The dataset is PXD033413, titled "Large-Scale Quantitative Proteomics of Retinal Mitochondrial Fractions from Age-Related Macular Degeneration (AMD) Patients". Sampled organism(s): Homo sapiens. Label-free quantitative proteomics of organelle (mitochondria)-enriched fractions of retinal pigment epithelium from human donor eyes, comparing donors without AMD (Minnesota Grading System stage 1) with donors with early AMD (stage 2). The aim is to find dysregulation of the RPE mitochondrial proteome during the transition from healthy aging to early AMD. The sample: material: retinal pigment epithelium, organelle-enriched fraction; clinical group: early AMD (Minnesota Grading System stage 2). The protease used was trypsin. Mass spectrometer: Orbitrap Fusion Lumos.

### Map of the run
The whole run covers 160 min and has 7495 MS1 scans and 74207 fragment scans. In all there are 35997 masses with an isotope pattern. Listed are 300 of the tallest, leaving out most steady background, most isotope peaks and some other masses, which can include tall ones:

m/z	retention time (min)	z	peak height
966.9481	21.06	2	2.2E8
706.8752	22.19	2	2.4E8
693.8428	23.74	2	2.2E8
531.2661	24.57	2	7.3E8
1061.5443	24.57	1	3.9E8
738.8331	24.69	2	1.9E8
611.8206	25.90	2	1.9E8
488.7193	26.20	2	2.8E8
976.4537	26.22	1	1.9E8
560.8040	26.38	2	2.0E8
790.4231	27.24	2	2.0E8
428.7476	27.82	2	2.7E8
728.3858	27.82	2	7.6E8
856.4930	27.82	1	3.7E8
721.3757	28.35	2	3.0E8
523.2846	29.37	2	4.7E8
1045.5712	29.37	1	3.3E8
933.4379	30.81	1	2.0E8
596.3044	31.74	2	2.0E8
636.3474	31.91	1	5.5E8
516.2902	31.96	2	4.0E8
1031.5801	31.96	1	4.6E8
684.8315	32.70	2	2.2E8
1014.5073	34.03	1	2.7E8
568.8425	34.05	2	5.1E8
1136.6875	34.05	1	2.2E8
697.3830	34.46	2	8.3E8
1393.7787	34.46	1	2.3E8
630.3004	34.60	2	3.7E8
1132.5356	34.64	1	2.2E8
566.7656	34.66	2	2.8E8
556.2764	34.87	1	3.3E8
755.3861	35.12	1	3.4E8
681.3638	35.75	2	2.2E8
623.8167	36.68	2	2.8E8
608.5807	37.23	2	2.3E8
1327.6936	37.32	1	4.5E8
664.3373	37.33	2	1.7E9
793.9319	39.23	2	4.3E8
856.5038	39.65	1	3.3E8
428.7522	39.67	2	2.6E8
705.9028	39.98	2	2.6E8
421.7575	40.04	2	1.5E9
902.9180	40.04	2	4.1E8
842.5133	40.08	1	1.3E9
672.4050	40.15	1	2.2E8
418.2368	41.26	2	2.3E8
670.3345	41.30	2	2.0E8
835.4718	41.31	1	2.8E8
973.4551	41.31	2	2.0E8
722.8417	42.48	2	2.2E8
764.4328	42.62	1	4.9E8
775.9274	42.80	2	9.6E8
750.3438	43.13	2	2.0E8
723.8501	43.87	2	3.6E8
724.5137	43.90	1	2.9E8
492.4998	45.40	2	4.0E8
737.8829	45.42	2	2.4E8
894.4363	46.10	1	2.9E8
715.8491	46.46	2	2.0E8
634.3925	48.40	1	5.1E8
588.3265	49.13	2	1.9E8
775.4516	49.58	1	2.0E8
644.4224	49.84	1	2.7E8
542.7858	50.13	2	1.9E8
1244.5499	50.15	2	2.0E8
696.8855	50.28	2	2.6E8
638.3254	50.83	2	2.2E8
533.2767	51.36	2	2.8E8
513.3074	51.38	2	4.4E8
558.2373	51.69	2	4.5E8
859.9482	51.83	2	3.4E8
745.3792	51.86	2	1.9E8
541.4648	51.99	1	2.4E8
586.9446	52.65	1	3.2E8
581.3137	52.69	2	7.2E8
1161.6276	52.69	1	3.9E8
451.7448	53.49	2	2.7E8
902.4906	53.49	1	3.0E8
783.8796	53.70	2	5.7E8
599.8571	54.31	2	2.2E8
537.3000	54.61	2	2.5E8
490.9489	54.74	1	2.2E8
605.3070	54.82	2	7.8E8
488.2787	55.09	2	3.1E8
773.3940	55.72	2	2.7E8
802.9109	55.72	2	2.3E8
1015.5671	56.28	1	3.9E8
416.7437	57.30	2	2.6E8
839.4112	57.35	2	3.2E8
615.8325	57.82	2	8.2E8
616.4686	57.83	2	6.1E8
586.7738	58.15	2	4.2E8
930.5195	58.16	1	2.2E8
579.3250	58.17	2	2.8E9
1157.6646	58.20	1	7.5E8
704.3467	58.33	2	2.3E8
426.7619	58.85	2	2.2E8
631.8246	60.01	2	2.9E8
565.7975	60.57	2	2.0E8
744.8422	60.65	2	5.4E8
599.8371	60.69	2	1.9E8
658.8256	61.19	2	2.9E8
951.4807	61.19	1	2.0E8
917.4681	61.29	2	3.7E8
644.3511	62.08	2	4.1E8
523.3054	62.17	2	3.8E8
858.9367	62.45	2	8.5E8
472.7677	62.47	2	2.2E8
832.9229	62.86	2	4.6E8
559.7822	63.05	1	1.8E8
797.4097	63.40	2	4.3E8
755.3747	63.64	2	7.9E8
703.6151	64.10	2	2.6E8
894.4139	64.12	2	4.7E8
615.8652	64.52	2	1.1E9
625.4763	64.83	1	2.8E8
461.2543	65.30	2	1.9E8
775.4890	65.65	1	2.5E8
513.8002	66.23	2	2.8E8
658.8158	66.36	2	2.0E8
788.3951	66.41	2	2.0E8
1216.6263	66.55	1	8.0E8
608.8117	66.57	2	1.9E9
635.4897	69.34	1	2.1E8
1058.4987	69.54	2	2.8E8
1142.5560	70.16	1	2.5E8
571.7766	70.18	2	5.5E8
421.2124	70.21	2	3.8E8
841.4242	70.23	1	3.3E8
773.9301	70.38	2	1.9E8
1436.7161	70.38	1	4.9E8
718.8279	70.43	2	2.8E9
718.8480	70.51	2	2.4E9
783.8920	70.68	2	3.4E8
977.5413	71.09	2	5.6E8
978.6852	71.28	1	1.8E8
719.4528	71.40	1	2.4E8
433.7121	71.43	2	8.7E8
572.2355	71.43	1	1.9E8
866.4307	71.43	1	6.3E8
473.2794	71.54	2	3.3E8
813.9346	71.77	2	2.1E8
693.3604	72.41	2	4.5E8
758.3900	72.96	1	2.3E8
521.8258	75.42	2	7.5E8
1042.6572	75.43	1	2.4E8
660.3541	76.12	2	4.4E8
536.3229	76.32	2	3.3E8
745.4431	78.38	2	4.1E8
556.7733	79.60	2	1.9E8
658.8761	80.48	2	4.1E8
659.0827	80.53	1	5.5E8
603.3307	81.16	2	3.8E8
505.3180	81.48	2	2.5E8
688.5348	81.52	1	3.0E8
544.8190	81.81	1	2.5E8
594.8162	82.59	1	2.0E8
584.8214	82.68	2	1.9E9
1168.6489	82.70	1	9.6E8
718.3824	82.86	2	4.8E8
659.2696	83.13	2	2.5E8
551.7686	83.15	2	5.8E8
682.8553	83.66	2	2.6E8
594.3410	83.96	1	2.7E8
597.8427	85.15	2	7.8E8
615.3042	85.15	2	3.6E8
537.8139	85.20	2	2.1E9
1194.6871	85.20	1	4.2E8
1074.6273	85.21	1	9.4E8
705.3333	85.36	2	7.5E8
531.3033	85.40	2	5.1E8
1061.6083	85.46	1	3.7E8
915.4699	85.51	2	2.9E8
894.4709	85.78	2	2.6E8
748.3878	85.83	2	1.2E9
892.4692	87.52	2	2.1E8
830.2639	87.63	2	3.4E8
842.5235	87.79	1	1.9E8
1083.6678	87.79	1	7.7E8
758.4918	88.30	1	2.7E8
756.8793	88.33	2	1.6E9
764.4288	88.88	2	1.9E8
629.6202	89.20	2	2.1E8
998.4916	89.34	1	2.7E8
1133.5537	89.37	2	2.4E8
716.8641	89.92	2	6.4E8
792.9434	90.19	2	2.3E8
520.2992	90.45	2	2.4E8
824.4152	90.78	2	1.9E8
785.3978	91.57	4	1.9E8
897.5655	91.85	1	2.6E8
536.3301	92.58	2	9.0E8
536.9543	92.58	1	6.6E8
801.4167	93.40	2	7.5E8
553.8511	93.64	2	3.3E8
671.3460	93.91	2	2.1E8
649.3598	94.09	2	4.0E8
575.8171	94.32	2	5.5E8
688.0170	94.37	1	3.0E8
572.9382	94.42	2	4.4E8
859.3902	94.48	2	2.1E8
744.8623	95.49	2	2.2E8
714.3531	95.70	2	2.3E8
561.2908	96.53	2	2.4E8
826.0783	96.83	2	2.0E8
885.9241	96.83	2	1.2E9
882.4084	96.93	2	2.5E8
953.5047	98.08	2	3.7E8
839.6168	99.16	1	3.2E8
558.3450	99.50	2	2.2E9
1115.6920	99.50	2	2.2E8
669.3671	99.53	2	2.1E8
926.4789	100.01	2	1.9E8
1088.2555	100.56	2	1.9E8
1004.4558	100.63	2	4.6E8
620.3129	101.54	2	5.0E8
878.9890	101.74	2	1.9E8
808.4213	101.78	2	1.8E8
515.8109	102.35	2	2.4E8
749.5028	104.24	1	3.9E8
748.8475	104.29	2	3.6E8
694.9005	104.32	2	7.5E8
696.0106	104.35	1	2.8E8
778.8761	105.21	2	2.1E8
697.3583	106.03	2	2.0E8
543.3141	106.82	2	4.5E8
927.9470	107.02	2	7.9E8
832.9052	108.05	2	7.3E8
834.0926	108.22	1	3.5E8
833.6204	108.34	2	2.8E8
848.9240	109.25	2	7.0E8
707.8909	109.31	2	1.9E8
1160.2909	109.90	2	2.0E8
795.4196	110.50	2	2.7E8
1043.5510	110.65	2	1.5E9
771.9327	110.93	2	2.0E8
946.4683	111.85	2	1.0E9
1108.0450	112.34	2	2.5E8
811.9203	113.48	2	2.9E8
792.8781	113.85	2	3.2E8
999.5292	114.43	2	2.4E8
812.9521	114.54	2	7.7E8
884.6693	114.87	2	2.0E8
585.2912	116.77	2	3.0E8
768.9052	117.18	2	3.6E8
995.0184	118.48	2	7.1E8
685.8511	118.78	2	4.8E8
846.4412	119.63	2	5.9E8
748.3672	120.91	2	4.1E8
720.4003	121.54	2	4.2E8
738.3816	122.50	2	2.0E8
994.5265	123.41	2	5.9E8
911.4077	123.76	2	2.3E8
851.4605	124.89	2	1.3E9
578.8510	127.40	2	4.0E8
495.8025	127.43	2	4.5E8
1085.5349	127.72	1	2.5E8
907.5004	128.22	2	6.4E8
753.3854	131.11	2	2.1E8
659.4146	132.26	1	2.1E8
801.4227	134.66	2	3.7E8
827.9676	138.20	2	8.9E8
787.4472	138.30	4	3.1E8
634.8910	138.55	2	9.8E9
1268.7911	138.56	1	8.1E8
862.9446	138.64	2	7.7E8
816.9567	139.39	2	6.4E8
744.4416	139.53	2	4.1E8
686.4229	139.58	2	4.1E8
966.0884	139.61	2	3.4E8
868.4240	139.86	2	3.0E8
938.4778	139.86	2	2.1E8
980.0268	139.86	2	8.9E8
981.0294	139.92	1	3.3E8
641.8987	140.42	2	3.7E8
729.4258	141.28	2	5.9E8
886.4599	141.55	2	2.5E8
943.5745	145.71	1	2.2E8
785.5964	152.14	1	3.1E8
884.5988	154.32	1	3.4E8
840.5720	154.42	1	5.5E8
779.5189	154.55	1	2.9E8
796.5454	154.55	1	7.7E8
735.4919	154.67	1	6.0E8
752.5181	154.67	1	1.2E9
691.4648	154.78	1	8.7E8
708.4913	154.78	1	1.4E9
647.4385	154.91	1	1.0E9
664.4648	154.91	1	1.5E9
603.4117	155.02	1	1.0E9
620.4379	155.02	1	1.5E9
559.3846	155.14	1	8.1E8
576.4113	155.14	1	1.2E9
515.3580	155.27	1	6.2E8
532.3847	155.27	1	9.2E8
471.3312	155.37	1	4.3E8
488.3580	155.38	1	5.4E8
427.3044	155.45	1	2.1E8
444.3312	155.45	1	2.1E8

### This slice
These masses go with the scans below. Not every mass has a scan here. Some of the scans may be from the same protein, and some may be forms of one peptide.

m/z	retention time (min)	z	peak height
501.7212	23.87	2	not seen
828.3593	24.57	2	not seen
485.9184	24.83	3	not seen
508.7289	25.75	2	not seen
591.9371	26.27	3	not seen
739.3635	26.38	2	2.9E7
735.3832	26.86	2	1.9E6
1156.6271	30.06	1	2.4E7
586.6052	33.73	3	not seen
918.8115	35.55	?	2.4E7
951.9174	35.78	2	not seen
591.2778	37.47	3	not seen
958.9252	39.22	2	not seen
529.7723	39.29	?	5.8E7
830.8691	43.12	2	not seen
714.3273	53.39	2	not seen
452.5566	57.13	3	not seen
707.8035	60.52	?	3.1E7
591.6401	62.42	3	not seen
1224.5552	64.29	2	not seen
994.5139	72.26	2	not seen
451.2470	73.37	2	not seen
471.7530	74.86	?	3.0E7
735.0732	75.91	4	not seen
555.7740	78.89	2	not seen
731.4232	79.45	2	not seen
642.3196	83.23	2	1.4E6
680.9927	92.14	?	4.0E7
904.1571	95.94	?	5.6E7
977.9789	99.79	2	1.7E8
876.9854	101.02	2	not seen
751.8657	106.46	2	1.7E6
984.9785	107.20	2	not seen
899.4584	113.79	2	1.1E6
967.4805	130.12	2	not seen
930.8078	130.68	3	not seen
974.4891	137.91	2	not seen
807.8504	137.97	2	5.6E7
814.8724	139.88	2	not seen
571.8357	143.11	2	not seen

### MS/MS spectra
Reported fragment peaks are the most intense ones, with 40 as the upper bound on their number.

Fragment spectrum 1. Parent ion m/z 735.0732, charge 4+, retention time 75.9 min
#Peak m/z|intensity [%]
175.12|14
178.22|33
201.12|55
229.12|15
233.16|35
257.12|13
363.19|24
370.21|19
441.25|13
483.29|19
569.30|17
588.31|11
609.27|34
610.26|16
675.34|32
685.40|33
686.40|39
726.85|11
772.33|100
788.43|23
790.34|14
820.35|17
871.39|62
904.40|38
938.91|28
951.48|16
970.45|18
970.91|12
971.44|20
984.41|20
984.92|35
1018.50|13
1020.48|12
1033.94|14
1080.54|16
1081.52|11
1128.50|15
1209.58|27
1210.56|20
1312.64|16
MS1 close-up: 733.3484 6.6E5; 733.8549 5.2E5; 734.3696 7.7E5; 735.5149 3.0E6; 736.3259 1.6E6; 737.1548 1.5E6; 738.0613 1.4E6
Call: DLPIHAC[Carbamidomethyl]SYC[Carbamidomethyl]GIHDPAC[Carbamidomethyl]VVYC[Carbamidomethyl]NTSK
Estimated probability: 90%
Competing matches: none close
Peaks accounted for:
201.12 a2
229.12 b2
609.27 y5
772.33 y6
820.35 b14^2+
871.39 y7
904.40 b16^2+
984.41 b17^2+
984.92 b17^2+ iso1
1033.94 b18^2+

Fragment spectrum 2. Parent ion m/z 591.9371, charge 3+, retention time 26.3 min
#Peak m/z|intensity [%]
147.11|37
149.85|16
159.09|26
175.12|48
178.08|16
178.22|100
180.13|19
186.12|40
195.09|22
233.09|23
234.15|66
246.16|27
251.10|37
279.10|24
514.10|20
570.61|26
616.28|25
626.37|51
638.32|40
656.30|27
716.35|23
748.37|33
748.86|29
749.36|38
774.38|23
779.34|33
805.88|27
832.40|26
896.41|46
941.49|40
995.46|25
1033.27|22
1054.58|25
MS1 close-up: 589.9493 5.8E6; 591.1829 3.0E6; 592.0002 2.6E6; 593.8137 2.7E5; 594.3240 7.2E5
Call: YDGKWEVEEM[Oxidation]KESK
Estimated probability: 99%
Competing matches: none close
Peaks accounted for:
147.11 y1
159.09 imm. W
234.15 y2
251.10 a2
279.10 b2
638.32 y5
748.37 y12^2+
749.36 y6-H2O
779.34 b6
805.88 y13^2+
832.40 y7-CH4SO
896.41 y7
995.46 y8

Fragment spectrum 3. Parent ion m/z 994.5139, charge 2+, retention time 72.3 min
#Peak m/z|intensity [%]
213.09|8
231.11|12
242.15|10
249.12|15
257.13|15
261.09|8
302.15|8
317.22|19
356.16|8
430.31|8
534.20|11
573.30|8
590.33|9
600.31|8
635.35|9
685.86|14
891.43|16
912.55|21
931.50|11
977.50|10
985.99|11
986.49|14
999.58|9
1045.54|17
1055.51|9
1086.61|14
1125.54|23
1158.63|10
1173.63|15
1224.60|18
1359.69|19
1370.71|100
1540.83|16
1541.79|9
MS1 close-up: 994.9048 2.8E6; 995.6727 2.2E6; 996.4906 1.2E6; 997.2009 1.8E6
Call: FTAQGLPDLNHSQVYAVK
Estimated probability: 90%
Competing matches: none close
Peaks accounted for:
213.09 int PD
231.11 b2-H2O
249.12 b2
257.13 int AQG
302.15 b3-H2O
317.22 y3
685.86 y12^2+
931.50 y8
985.99 precursor-NH3^2+
1045.54 y9
1158.63 y10
1370.71 y12

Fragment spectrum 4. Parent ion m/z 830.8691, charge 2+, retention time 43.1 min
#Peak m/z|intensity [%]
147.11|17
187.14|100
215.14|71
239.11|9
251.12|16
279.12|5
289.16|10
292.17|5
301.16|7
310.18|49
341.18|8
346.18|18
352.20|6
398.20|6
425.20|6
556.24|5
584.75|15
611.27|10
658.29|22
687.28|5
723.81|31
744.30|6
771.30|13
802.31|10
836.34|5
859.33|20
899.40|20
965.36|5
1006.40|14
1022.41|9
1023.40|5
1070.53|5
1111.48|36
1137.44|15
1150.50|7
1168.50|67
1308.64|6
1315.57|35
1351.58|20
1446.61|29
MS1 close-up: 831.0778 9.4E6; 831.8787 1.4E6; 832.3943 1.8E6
Call: TIMFGPDKC[Carbamidomethyl]GEDYK
Estimated probability: 99%
Competing matches: none close
Peaks accounted for:
147.11 y1
187.14 a2
215.14 b2
251.12 int MF-CO
279.12 int MF
292.17 y2-H2O
310.18 y2
341.18 int PDK
346.18 b3
398.20 int GPDK
425.20 y3
556.24 y9^2+
584.75 y10^2+
611.27 y5
658.29 y11^2+
687.28 int PDKC[Carbamidomethyl]GE
723.81 y12^2+
771.30 y6
899.40 y7
1111.48 y9
1150.50 y10-H2O
1168.50 y10
1315.57 y11
1351.58 b12
1446.61 y12

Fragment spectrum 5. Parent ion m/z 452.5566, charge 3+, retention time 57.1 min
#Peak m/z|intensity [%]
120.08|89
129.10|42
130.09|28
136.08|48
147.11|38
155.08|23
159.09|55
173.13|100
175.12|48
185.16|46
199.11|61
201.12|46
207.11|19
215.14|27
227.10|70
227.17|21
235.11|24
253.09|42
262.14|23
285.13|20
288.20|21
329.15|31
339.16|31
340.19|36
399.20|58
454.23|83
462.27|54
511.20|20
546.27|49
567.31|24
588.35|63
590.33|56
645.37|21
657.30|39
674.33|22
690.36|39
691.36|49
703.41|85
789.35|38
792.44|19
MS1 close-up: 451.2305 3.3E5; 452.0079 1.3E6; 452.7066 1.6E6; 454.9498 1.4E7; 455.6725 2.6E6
Call: PELNLDQFHDK
Estimated probability: 99%
Competing matches: none close
Peaks accounted for:
120.08 imm. F
129.10 y1-H2O
130.09 y1-NH3
147.11 y1
199.11 a2
227.10 b2
253.09 int HD
262.14 y2
285.13 int FH
329.15 y5-NH3^2+
340.19 b3
399.20 y3
454.23 b4
546.27 y4
567.31 b5
657.30 y5-NH3
674.33 y5
789.35 y6

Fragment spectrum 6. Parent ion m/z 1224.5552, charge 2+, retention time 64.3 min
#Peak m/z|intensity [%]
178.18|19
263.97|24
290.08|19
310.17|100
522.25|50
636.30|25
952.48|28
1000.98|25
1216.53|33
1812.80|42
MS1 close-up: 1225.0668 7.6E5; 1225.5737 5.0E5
Call: C[Carbamidomethyl]ESAPGC[Carbamidomethyl]GVWQRPVIDNPN[Deamidated]YK
Estimated probability: 90%
Competing matches: none close
Peaks accounted for:
290.08 b2
310.17 y2
522.25 y4
636.30 y5
952.48 y16^2+
1000.98 y17^2+
1812.80 b16

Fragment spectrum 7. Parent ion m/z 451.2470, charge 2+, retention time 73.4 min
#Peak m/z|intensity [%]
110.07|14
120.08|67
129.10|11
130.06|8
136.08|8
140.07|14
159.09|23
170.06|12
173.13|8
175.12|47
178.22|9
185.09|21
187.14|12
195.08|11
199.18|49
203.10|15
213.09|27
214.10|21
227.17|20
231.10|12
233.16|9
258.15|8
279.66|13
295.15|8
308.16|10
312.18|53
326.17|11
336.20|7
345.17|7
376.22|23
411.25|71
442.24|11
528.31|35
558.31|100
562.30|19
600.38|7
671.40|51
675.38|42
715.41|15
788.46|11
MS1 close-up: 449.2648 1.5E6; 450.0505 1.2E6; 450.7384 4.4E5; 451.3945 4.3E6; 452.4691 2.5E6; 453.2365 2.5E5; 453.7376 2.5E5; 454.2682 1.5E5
Call: WDLQALR
Estimated probability: 90%
Competing matches: none close
Peaks accounted for:
159.09 imm. W
175.12 y1
442.24 precursor-H2O^2+
600.38 y5
715.41 y6

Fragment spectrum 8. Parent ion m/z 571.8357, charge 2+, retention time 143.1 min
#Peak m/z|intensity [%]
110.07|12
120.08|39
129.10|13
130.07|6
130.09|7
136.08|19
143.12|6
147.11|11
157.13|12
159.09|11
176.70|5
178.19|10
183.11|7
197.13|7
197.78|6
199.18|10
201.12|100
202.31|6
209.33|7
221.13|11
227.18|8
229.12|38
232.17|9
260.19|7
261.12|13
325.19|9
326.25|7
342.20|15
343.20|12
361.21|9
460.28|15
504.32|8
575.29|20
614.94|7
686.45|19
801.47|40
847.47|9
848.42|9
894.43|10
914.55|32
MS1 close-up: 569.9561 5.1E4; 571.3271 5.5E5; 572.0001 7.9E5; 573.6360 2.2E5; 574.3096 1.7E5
Call: DLLDLLVE[Methyl]AK
Estimated probability: 65%
Competing matches: none close
Peaks accounted for:
129.10 y1-H2O
130.09 y1-NH3
147.11 y1
199.18 int LL-CO
201.12 a2
227.18 int LL
229.12 b2
342.20 b3
343.20 y3-H2O
361.21 y3
460.28 y4
686.45 y6
801.47 y7
914.55 y8

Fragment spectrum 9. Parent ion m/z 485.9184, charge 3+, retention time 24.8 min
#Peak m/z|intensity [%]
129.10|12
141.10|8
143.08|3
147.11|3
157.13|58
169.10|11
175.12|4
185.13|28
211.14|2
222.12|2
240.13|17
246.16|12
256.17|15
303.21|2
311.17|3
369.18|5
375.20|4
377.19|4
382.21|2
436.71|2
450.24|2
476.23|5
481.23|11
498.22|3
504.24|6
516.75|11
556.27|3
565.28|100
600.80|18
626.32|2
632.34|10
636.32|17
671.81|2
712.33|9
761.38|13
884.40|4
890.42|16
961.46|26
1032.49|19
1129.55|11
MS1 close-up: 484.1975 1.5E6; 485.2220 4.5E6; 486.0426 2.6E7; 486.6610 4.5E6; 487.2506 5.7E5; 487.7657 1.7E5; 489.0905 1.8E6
Call: ALAAPAAEEKEEAR
Estimated probability: 99%
Competing matches: none close
Peaks accounted for:
141.10 int AP-CO
143.08 int AA
157.13 a2
169.10 int AP
175.12 y1
185.13 b2
240.13 int AAP
246.16 y2
256.17 b3
311.17 int AAPA
369.18 int PAAE
375.20 y3
436.71 y7-H2O^2+
481.23 y8^2+
498.22 int PAAEE
504.24 y4
516.75 y9^2+
556.27 y10-H2O^2+
565.28 y10^2+
600.80 y11^2+
626.32 int PAAEEK
632.34 y5
636.32 y12^2+
761.38 y6
890.42 y7
961.46 y8
1032.49 y9
1129.55 y10

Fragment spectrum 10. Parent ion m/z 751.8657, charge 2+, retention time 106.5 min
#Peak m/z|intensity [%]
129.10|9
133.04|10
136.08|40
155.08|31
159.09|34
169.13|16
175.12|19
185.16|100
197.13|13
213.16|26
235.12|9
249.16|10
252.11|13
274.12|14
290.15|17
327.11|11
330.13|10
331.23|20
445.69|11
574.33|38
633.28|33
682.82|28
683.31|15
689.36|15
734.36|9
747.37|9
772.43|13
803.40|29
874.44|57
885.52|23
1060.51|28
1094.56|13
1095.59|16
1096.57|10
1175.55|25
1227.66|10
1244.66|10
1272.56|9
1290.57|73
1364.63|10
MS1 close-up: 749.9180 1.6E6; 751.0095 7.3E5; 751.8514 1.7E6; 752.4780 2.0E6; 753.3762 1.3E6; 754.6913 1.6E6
Call: no confident match

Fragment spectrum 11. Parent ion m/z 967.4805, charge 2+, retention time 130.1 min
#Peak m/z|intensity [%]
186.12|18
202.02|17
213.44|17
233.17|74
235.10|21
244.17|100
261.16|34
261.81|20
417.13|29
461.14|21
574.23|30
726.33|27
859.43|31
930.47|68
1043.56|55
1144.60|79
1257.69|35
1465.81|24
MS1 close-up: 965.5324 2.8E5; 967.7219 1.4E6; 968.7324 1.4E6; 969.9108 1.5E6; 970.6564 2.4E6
Call: FLDGDELTLADC[Carbamidomethyl]NLLPK
Estimated probability: 90%
Competing matches: none close
Peaks accounted for:
233.17 a2
244.17 y2
261.16 b2
417.13 int DGDE
461.14 int ADC[Carbamidomethyl]N
859.43 y7
930.47 y8
1043.56 y9
1144.60 y10
1257.69 y11

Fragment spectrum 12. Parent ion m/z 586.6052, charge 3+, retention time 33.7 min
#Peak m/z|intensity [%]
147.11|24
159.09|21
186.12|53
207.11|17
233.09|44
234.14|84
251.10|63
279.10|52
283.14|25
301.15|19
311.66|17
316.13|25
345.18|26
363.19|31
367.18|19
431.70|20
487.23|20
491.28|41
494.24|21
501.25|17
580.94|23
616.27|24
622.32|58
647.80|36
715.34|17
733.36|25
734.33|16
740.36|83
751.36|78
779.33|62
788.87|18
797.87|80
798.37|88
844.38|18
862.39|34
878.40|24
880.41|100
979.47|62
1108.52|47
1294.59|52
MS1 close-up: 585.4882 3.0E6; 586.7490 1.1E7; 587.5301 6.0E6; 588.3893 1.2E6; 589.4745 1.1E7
Relative to scan 2, this peptide measures about 16.00 Da lighter. The peaks in common include that scan's b2, b6, y1 and y2. Moved by the same mass, divided by the ion's charge: that scan's y5 to 622.32, y7 to 880.41, y8 to 979.47, y12^2+ to 740.36, y13^2+ to 797.87.
Call: YDGKWEVEEMKESK
Estimated probability: 99%
Competing matches: none close
Peaks accounted for:
147.11 y1
159.09 imm. W
186.12 int GK
234.14 y2
251.10 a2
279.10 b2
301.15 int DGK
311.66 y5^2+
316.13 int WE
345.18 y3-H2O
363.19 y3
367.18 y6-H2O^2+
431.70 y7-H2O^2+
487.23 int DGKW
491.28 y4
501.25 int GKWE
622.32 y5
647.80 y10^2+
733.36 y6-H2O
734.33 y6-NH3
740.36 y12^2+
751.36 y6
779.33 b6
788.87 y13-H2O^2+
797.87 y13^2+
798.37 y13^2+ iso1
862.39 y7-H2O
878.40 b7
880.41 y7
979.47 y8
1108.52 y9
1294.59 y10

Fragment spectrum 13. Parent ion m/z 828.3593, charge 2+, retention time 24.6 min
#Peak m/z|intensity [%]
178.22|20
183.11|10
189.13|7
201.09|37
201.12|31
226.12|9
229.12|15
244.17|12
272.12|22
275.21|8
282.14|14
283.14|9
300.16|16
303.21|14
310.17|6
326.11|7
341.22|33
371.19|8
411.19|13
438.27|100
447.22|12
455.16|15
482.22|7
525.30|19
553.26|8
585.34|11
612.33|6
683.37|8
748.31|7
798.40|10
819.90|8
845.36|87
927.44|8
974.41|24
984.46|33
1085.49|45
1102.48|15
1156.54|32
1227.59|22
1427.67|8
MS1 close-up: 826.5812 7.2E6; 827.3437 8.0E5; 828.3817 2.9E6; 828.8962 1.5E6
Call: VGDGPQQEPGEDEER[Methyl]
Estimated probability: 70%
Competing matches: VGDGPQQEPGEDEE[Methyl]R (10%); VGDGPQQEPGEDE[Methyl]ER (10%)
Peaks accounted for (top candidate):
189.13 y1
272.12 b3
283.14 int GPQ
447.22 y3
748.31 y6
845.36 y7
974.41 y8
1102.48 y9

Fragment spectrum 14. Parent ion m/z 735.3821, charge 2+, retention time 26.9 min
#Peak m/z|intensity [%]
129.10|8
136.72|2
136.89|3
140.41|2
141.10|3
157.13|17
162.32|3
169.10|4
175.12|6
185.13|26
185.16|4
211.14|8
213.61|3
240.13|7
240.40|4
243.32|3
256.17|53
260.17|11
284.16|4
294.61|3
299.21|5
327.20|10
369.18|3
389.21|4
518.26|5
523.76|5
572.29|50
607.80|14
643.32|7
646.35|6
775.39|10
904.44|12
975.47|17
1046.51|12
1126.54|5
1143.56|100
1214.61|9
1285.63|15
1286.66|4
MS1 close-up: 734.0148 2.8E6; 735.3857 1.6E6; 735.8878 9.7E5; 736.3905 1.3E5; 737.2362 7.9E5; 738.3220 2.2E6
Against scan 9, the neutral mass is about 14.02 Da heavier. The peaks in common include that scan's b2, b3 and y1. Shifted by that mass: scan 9's y3 to 389.21, y4 to 518.26, y5 to 646.35, y6 to 775.39, y7 to 904.44.
Call: ALAAPAAEEKEE[Methyl]AR
Estimated probability: 65%
Competing matches: ALAAPAAEEKEEAR[Methyl] (15%)
Peaks accounted for (top candidate):
141.10 int AP-CO
157.13 a2
169.10 int AP
175.12 y1
185.13 b2
240.13 int AAP
256.17 b3
299.21 a4
327.20 b4
369.18 int PAAE
389.21 y3
518.26 y4
523.76 y9^2+
572.29 y10^2+
607.80 y11^2+
643.32 y12^2+
646.35 y5
775.39 y6
904.44 y7
975.47 y8
1046.51 y9
1126.54 y10-NH3
1143.56 y10
1214.61 y11
1285.63 y12

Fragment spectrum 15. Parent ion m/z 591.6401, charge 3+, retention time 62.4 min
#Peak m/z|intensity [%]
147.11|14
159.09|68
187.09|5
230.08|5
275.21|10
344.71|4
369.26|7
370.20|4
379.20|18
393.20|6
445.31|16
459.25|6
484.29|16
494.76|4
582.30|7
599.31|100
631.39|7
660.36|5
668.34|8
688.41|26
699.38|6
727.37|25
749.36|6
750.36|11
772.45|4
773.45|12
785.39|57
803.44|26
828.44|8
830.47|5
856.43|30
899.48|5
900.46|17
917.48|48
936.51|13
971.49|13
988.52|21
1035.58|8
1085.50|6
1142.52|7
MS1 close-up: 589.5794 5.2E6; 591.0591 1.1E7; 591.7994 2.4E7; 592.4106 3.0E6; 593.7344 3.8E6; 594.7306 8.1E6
Call: RIVDDWANDGWGLKK
Estimated probability: 99%
Competing matches: none close
Peaks accounted for:
147.11 y1
159.09 imm. W
230.08 int ND
275.21 y2
344.71 y6^2+
369.26 b3
393.20 b6^2+
445.31 y4
459.25 y8^2+
484.29 b4
494.76 y9^2+
599.31 b5
631.39 y5
688.41 y6
785.39 b6
803.44 y7
828.44 a7
856.43 b7
899.48 y8-H2O
900.46 y8-NH3
917.48 y8
971.49 y9-NH3
988.52 y9
1085.50 b9
1142.52 b10

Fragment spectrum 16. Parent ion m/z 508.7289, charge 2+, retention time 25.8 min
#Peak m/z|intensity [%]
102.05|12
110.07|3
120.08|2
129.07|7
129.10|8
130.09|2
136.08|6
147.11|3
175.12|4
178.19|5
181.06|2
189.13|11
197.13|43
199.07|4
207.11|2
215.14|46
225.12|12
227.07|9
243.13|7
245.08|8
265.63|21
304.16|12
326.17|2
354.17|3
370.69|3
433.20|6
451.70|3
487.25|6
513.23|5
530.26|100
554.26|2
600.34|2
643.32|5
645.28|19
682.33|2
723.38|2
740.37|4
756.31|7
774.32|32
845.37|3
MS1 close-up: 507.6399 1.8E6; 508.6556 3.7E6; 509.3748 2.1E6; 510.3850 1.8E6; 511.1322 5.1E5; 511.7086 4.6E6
Call: EIEDPEDR[Methyl]
Estimated probability: 55%
Competing matches: EIEDPED[Methyl]R (35%)
Peaks accounted for (top candidate):
102.05 a1
189.13 y1
215.14 a2
225.12 b2-H2O
227.07 int ED-H2O
243.13 b2
245.08 int ED
265.63 y4^2+
304.16 y2
354.17 b3-H2O
433.20 y3
513.23 y4-NH3
530.26 y4
645.28 y5
756.31 y6-H2O
774.32 y6

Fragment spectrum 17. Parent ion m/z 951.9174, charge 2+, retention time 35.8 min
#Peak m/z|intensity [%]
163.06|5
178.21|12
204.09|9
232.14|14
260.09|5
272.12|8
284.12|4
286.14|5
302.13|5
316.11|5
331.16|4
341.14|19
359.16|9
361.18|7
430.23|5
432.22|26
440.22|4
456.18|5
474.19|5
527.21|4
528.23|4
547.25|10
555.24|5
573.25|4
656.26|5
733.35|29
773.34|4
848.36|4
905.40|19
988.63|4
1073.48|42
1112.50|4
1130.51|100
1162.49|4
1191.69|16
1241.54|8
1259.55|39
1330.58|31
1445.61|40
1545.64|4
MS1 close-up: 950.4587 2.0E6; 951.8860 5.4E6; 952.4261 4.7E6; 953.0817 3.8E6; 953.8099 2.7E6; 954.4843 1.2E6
Call: VGDSVDAEGPAGDSVDAEGR
Estimated probability: 99%
Competing matches: none close
Peaks accounted for:
232.14 y2
260.09 int GDS
272.12 b3
284.12 int EGP
286.14 int VDA
302.13 int DSV
316.11 int DAE
331.16 a4
341.14 b4-H2O
359.16 b4
361.18 y3
432.22 y4
440.22 b5-H2O
547.25 y5
555.24 b6-H2O
573.25 b6
733.35 y7
905.40 y9
1073.48 y11
1112.50 y12-H2O
1130.51 y12
1241.54 y13-H2O
1259.55 y13
1330.58 y14
1445.61 y15

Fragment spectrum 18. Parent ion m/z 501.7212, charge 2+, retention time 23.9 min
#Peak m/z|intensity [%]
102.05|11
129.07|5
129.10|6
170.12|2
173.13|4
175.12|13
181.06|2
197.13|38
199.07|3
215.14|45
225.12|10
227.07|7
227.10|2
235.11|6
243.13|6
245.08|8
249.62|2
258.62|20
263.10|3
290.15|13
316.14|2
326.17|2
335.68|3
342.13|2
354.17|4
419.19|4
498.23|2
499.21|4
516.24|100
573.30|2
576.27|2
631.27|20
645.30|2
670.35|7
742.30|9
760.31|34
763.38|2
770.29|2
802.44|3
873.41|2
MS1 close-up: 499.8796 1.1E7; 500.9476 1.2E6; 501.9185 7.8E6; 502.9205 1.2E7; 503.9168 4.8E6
Call: EIEDPEDR
Estimated probability: 99%
Competing matches: none close
Peaks accounted for:
102.05 a1
175.12 y1
215.14 a2
225.12 b2-H2O
227.07 int ED-H2O
227.10 int PE
243.13 b2
245.08 int ED
249.62 y4-H2O^2+
258.62 y4^2+
290.15 y2
316.14 y5^2+
342.13 int EDP
354.17 b3-H2O
419.19 y3
498.23 y4-H2O
499.21 y4-NH3
516.24 y4
631.27 y5
742.30 y6-H2O
760.31 y6

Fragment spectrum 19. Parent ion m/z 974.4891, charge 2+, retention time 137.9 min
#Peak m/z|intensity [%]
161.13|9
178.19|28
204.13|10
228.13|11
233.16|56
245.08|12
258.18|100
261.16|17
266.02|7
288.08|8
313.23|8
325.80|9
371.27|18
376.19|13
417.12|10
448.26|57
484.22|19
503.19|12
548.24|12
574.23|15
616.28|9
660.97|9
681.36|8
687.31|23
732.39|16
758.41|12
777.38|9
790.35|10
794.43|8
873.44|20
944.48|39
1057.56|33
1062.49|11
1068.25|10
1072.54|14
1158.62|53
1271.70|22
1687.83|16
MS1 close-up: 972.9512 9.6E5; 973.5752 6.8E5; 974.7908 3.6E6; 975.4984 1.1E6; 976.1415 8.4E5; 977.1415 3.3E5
Against scan 11, the neutral mass is about 14.02 Da heavier. Recurring here: that scan's b2. Moved by the same mass: scan 11's y7 to 873.44, y8 to 944.48, y9 to 1057.56, y10 to 1158.62, y11 to 1271.70.
Call: FLDGDELTLADC[Propionamide]NLLPK
Estimated probability: 70%
Competing matches: none close
Peaks accounted for:
228.13 int NL
233.16 a2
245.08 int DE
261.16 b2
288.08 int DGD
376.19 b3
417.12 int DGDE
548.24 b5
758.41 y6
790.35 b7
873.44 y7
944.48 y8
1057.56 y9
1158.62 y10
1271.70 y11
1687.83 y15

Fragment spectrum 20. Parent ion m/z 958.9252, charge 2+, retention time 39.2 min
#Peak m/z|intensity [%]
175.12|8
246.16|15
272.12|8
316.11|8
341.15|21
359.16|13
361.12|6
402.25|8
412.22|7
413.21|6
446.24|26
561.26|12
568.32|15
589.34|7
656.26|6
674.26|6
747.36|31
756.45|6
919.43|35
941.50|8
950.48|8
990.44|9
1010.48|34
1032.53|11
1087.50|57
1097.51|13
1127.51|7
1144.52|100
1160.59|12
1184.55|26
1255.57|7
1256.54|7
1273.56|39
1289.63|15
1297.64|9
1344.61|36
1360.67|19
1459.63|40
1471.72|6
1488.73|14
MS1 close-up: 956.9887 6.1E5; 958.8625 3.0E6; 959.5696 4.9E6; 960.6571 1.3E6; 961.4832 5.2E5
Call: VGDSVDAEGPAGDSVDAE[Methyl]GR
Estimated probability: 50%
Competing matches: VGDSVDAEGPAGDSVDAEGR[Methyl] (30%)
Peaks accounted for (top candidate):
175.12 y1
272.12 b3
316.11 int DAE
341.15 b4-H2O
359.16 b4
446.24 y4
561.26 y5
747.36 y7
990.44 y10
1087.50 y11
1144.52 y12
1255.57 y13-H2O
1256.54 y13-NH3
1273.56 y13
1344.61 y14
1459.63 y15

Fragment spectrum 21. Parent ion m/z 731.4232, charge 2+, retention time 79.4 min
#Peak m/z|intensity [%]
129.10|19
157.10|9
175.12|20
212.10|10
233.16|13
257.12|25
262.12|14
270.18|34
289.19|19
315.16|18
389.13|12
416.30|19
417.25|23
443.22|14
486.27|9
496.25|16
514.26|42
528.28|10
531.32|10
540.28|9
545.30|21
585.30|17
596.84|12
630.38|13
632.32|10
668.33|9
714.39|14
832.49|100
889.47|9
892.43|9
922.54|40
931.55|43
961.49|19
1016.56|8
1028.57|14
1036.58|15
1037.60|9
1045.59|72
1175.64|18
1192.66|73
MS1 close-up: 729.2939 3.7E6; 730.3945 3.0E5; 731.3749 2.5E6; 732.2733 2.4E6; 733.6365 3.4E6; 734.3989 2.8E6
Call: GVIFNVTTVDLKR
Estimated probability: 99%
Competing matches: none close
Peaks accounted for:
129.10 a2
157.10 b2
175.12 y1
262.12 int FN
270.18 b3
315.16 int NVT
416.30 y3
417.25 b4
514.26 b5-NH3
531.32 y4
596.84 y10^2+
630.38 y5
714.39 b7-NH3
832.49 y7
931.55 y8
1028.57 y9-NH3
1045.59 y9
1175.64 y10-NH3
1192.66 y10

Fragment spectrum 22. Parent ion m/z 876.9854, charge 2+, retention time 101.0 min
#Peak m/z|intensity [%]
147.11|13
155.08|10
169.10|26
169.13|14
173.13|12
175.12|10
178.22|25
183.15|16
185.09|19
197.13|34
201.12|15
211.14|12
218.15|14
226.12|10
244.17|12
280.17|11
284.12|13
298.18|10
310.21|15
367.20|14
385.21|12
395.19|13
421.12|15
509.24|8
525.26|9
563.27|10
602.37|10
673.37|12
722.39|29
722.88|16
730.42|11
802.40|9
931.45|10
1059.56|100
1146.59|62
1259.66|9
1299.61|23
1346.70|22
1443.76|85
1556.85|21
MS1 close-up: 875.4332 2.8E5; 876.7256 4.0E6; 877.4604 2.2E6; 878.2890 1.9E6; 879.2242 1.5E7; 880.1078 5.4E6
Call: unidentified

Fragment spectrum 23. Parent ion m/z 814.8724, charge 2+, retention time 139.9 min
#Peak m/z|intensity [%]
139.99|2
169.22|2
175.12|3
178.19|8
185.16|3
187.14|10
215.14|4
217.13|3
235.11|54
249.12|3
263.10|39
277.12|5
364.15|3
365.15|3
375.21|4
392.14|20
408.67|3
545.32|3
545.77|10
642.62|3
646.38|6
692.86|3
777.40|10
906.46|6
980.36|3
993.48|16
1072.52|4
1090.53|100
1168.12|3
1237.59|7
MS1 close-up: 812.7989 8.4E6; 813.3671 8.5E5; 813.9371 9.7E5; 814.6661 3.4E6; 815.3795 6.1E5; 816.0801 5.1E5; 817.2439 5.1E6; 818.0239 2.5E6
Call: DFEFPSEMTGIWR[Methyl]
Estimated probability: 70%
Competing matches: none close
Peaks accounted for:
235.11 a2
249.12 int FE-CO
263.10 b2
277.12 int FE
364.15 a3
375.21 y2
392.14 b3
545.32 y4
545.77 y9^2+
777.40 y6
906.46 y7
993.48 y8
1072.52 y9-H2O
1090.53 y9
1237.59 y10

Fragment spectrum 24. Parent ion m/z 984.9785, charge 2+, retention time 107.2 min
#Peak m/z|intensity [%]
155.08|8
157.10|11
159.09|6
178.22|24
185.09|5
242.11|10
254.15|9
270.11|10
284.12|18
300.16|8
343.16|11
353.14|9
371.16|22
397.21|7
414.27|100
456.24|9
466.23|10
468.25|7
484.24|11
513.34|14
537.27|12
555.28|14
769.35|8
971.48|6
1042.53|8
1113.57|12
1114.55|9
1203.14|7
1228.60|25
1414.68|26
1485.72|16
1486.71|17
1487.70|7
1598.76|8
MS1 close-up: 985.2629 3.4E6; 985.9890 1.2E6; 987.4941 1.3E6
Call: not identified

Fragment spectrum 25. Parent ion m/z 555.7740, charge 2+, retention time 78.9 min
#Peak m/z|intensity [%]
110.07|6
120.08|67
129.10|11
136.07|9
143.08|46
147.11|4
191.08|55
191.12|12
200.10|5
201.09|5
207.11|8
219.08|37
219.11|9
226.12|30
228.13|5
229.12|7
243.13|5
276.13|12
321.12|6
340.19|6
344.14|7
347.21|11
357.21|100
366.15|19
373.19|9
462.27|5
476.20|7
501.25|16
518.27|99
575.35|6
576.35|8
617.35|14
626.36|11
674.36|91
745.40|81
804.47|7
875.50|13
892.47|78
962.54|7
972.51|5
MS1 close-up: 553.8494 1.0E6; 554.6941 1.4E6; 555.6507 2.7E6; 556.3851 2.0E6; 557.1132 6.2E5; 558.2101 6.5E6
Call: SMFAGVPTMR[Methyl]
Estimated probability: 85%
Competing matches: none close
Peaks accounted for:
120.08 imm. F
191.08 a2
191.12 int FA-CO
219.08 b2
219.11 int FA
228.13 int AGV
276.13 int FAG
366.15 b3
476.20 b5-H2O
501.25 y4-NH3
518.27 y4
617.35 y5
674.36 y6
745.40 y7
892.47 y8

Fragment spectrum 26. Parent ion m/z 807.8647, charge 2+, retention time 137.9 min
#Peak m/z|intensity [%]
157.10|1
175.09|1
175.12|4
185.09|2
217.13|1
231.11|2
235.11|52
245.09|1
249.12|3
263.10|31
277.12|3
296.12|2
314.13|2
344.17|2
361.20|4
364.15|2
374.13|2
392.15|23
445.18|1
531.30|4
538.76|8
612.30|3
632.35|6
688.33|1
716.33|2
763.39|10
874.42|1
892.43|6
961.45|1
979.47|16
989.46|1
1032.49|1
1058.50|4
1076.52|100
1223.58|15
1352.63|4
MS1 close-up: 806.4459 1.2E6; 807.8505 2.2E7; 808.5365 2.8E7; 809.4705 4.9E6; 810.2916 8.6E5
Call: DFEFPSEMTGIWR
Estimated probability: 99%
Competing matches: none close
Peaks accounted for:
157.10 int PS-CO
175.12 y1
185.09 int PS
235.11 a2
245.09 b2-H2O
249.12 int FE-CO
263.10 b2
277.12 int FE
296.12 int PSE-H2O
314.13 int PSE
344.17 y2-NH3
361.20 y2
364.15 a3
374.13 b3-H2O
392.15 b3
445.18 int PSEM
531.30 y4
538.76 y9^2+
612.30 y10^2+
632.35 y5
763.39 y6
874.42 y7-H2O
892.43 y7
961.45 y8-H2O
979.47 y8
1058.50 y9-H2O
1076.52 y9
1223.58 y10
1352.63 y11

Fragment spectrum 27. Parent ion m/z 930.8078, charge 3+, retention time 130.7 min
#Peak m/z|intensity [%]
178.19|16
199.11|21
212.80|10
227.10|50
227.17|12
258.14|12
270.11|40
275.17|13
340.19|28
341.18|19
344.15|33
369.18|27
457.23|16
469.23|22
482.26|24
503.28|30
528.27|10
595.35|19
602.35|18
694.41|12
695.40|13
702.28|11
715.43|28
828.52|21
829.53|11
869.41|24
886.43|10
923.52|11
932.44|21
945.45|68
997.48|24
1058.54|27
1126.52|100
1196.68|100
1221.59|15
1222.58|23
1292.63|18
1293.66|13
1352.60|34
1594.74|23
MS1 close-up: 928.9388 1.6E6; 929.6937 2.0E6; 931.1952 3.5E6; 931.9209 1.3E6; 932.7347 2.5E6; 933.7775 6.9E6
Call: ILFHGEGDQEPELEPGDVIIVLDQK
Estimated probability: 90%
Competing matches: none close
Peaks accounted for:
199.11 int EP-CO
227.10 int EP
227.17 b2
258.14 y2-NH3
270.11 int PGD
275.17 y2
340.19 b6-H2O^2+
369.18 int PGDV
469.23 int EPEL
482.26 int PGDVI
503.28 y4
595.35 int PGDVII
602.35 y5
715.43 y6
828.52 y7
869.41 b8
997.48 b9
1126.52 b10
1196.68 y11
1352.60 b12
1594.74 b14

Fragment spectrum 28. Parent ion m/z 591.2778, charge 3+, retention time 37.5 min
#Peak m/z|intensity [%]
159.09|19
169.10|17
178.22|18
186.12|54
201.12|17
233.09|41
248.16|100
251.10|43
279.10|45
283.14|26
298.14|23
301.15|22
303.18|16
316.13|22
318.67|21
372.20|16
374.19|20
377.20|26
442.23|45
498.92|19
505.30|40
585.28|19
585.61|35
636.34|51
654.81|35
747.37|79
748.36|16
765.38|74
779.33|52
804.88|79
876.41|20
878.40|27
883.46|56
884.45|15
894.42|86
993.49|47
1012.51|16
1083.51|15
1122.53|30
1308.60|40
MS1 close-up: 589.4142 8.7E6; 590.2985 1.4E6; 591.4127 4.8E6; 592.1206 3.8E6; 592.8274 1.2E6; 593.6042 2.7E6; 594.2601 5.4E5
Call: YDGKWEVEEMKE[Methyl]SK
Estimated probability: 45%
Competing matches: YDGKWEVEEMKESK[Methyl] (20%)
Peaks accounted for (top candidate):
159.09 imm. W
186.12 int GK
251.10 a2
279.10 b2
301.15 int DGK
316.13 int WE
318.67 y5^2+
372.20 int GKW
374.19 y6-H2O^2+
377.20 y3
505.30 y4
585.28 precursor-H2O^3+
585.61 precursor-NH3^3+
636.34 y5
654.81 y10^2+
747.37 y12^2+
748.36 y6-NH3
765.38 y6
779.33 b6
804.88 y13^2+
876.41 y7-H2O
878.40 b7
894.42 y7
993.49 y8
1122.53 y9
1308.60 y10

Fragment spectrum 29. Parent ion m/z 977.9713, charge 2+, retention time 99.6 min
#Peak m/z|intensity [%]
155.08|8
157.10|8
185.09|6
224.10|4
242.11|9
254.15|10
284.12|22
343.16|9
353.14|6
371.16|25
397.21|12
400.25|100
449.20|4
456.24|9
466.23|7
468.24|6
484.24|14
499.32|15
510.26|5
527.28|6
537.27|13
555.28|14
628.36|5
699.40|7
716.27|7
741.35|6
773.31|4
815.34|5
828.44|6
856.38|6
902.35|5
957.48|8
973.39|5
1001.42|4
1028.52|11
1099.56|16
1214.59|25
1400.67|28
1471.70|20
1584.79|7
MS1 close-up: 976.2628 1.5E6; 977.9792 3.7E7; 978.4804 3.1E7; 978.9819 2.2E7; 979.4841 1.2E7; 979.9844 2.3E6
Call: SPGELAWDAAEEAEVPGVK
Estimated probability: 99%
Competing matches: none close
Peaks accounted for:
155.08 int PG
157.10 a2
185.09 b2
224.10 b3-H2O
242.11 b3
254.15 int VPG
284.12 int PGE
343.16 a4
353.14 b4-H2O
371.16 b4
397.21 int PGEL
400.25 y4
456.24 a5
466.23 b5-H2O
468.24 int PGELA
484.24 b5
499.32 y5
527.28 a6
537.27 b6-H2O
555.28 b6
628.36 y6
699.40 y7
741.35 b7
828.44 y8
856.38 b8
957.48 y9
1028.52 y10
1099.56 y11
1214.59 y12
1400.67 y13
1471.70 y14
1584.79 y15

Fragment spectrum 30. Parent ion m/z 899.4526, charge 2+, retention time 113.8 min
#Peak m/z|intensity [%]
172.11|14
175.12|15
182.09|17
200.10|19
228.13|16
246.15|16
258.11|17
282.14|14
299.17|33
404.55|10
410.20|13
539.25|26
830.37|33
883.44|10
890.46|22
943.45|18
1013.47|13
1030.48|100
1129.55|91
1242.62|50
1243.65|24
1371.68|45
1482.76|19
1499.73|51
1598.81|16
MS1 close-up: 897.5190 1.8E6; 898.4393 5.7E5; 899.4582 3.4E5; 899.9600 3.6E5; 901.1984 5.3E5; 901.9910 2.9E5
Call: QAVQELVSLYYEEAR
Estimated probability: 99%
Competing matches: none close
Peaks accounted for:
172.11 a2
175.12 y1
182.09 b2-H2O
200.10 b2
228.13 int VQ
246.15 y2
258.11 int QE
282.14 b3-NH3
299.17 b3
410.20 b4-NH3
539.25 b5-NH3
830.37 y6
890.46 precursor-H2O^2+
943.45 y7
1013.47 y8-NH3
1030.48 y8
1129.55 y9
1242.62 y10
1371.68 y11
1499.73 y12
1598.81 y13

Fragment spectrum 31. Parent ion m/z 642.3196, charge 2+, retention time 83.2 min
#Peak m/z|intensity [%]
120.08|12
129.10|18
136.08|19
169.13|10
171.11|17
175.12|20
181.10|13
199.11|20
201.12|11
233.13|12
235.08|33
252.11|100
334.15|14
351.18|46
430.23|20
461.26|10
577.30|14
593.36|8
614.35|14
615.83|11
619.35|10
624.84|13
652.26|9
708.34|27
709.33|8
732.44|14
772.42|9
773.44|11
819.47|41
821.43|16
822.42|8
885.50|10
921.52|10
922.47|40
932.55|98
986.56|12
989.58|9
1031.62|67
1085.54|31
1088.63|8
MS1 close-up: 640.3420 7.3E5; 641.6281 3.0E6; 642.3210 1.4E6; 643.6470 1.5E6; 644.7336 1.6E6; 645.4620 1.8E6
Call: not identified

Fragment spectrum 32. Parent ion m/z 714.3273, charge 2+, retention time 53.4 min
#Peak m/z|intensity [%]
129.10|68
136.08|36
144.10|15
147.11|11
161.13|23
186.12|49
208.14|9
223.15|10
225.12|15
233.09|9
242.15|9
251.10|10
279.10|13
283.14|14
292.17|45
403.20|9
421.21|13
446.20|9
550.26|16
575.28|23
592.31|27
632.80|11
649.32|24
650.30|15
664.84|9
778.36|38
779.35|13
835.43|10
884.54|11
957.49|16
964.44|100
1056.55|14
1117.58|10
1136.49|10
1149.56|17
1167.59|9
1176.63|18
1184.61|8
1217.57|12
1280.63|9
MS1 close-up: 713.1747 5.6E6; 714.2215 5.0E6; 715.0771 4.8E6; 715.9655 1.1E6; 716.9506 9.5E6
Call: no reliable match

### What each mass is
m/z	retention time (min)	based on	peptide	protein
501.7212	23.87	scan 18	EIEDPEDR	CANX
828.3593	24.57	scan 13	VGDGPQQEPGEDEER[Methyl] (site uncertain)	CLIC6
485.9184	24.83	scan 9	ALAAPAAEEKEEAR	SLC7A5
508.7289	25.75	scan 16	EIEDPEDR[Methyl] (site uncertain)	CANX
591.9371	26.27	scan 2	YDGKWEVEEM[Oxidation]KESK	CANX
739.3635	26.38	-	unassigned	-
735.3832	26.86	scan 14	ALAAPAAEEKEE[Methyl]AR (uncertain)	SLC7A5, if the peptide is right
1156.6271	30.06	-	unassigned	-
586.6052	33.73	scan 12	YDGKWEVEEMKESK	CANX
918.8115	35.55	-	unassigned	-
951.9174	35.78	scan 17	VGDSVDAEGPAGDSVDAEGR	CLIC6
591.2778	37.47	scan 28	YDGKWEVEEMKE[Methyl]SK (only a guess)	CANX, if the peptide is right
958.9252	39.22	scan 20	VGDSVDAEGPAGDSVDAE[Methyl]GR (only a guess)	CLIC6, if the peptide is right
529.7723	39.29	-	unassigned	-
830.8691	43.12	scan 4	TIMFGPDKC[Carbamidomethyl]GEDYK	CANX
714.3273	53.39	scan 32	unassigned	-
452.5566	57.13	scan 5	PELNLDQFHDK	CANX
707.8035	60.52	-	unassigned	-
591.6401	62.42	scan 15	RIVDDWANDGWGLKK	CANX
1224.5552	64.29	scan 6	C[Carbamidomethyl]ESAPGC[Carbamidomethyl]GVWQRPVIDNPN[Deamidated]YK	CANX
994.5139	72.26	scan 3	FTAQGLPDLNHSQVYAVK	UPF1
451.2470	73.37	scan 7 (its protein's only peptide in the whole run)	WDLQALR	PTGER2 (rests on one peptide)
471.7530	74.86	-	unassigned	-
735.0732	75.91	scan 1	DLPIHAC[Carbamidomethyl]SYC[Carbamidomethyl]GIHDPAC[Carbamidomethyl]VVYC[Carbamidomethyl]NTSK	UPF1
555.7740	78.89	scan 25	SMFAGVPTMR[Methyl]	SURF4
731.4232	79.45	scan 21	GVIFNVTTVDLKR	CLIC6
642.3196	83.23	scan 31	unassigned	-
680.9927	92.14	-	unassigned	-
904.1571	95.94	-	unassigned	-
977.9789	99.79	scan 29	SPGELAWDAAEEAEVPGVK	CLIC6
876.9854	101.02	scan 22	unassigned	-
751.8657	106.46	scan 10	unassigned	-
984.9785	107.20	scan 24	unassigned	-
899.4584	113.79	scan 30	QAVQELVSLYYEEAR	NAGLU
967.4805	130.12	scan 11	FLDGDELTLADC[Carbamidomethyl]NLLPK	CLIC6 (or a close relative)
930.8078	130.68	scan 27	ILFHGEGDQEPELEPGDVIIVLDQK	DNAJA4
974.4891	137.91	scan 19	FLDGDELTLADC[Propionamide]NLLPK (uncertain)	CLIC6 (or a close relative), if the peptide is right
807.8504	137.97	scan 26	DFEFPSEMTGIWR	CLIC6
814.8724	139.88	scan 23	DFEFPSEMTGIWR[Methyl] (uncertain)	CLIC6, if the peptide is right
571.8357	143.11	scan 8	DLLDLLVE[Methyl]AK (uncertain)	DDX3X (or a close relative), if the peptide is right

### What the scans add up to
- Scans 1 and 3: 2 peptides of Regulator of nonsense transcripts 1 (UPF1, Q92900). These scans cover residues 117-141 and 474-491 of its 1129 residues.
- Scans 2, 4, 5, 6, 12, 15, 16 and 18: 6 peptides of Calnexin (CANX, P27824). These scans cover residues 100-113, 172-182, 186-199, 275-282, 360-380 and 445-459 of its 592 residues. Scan 28 may belong here too.
- Scans 11, 13, 17, 21, 26 and 29: 6 peptides of Chloride intracellular channel protein 6 (CLIC6, Q96NY7). These scans cover residues 226-245, 322-340, 359-373, 501-513, 630-646 and 659-671 of its 704 residues. 1 of the peptides could also come from a close relative. Scans 19, 20 and 23 may belong here too.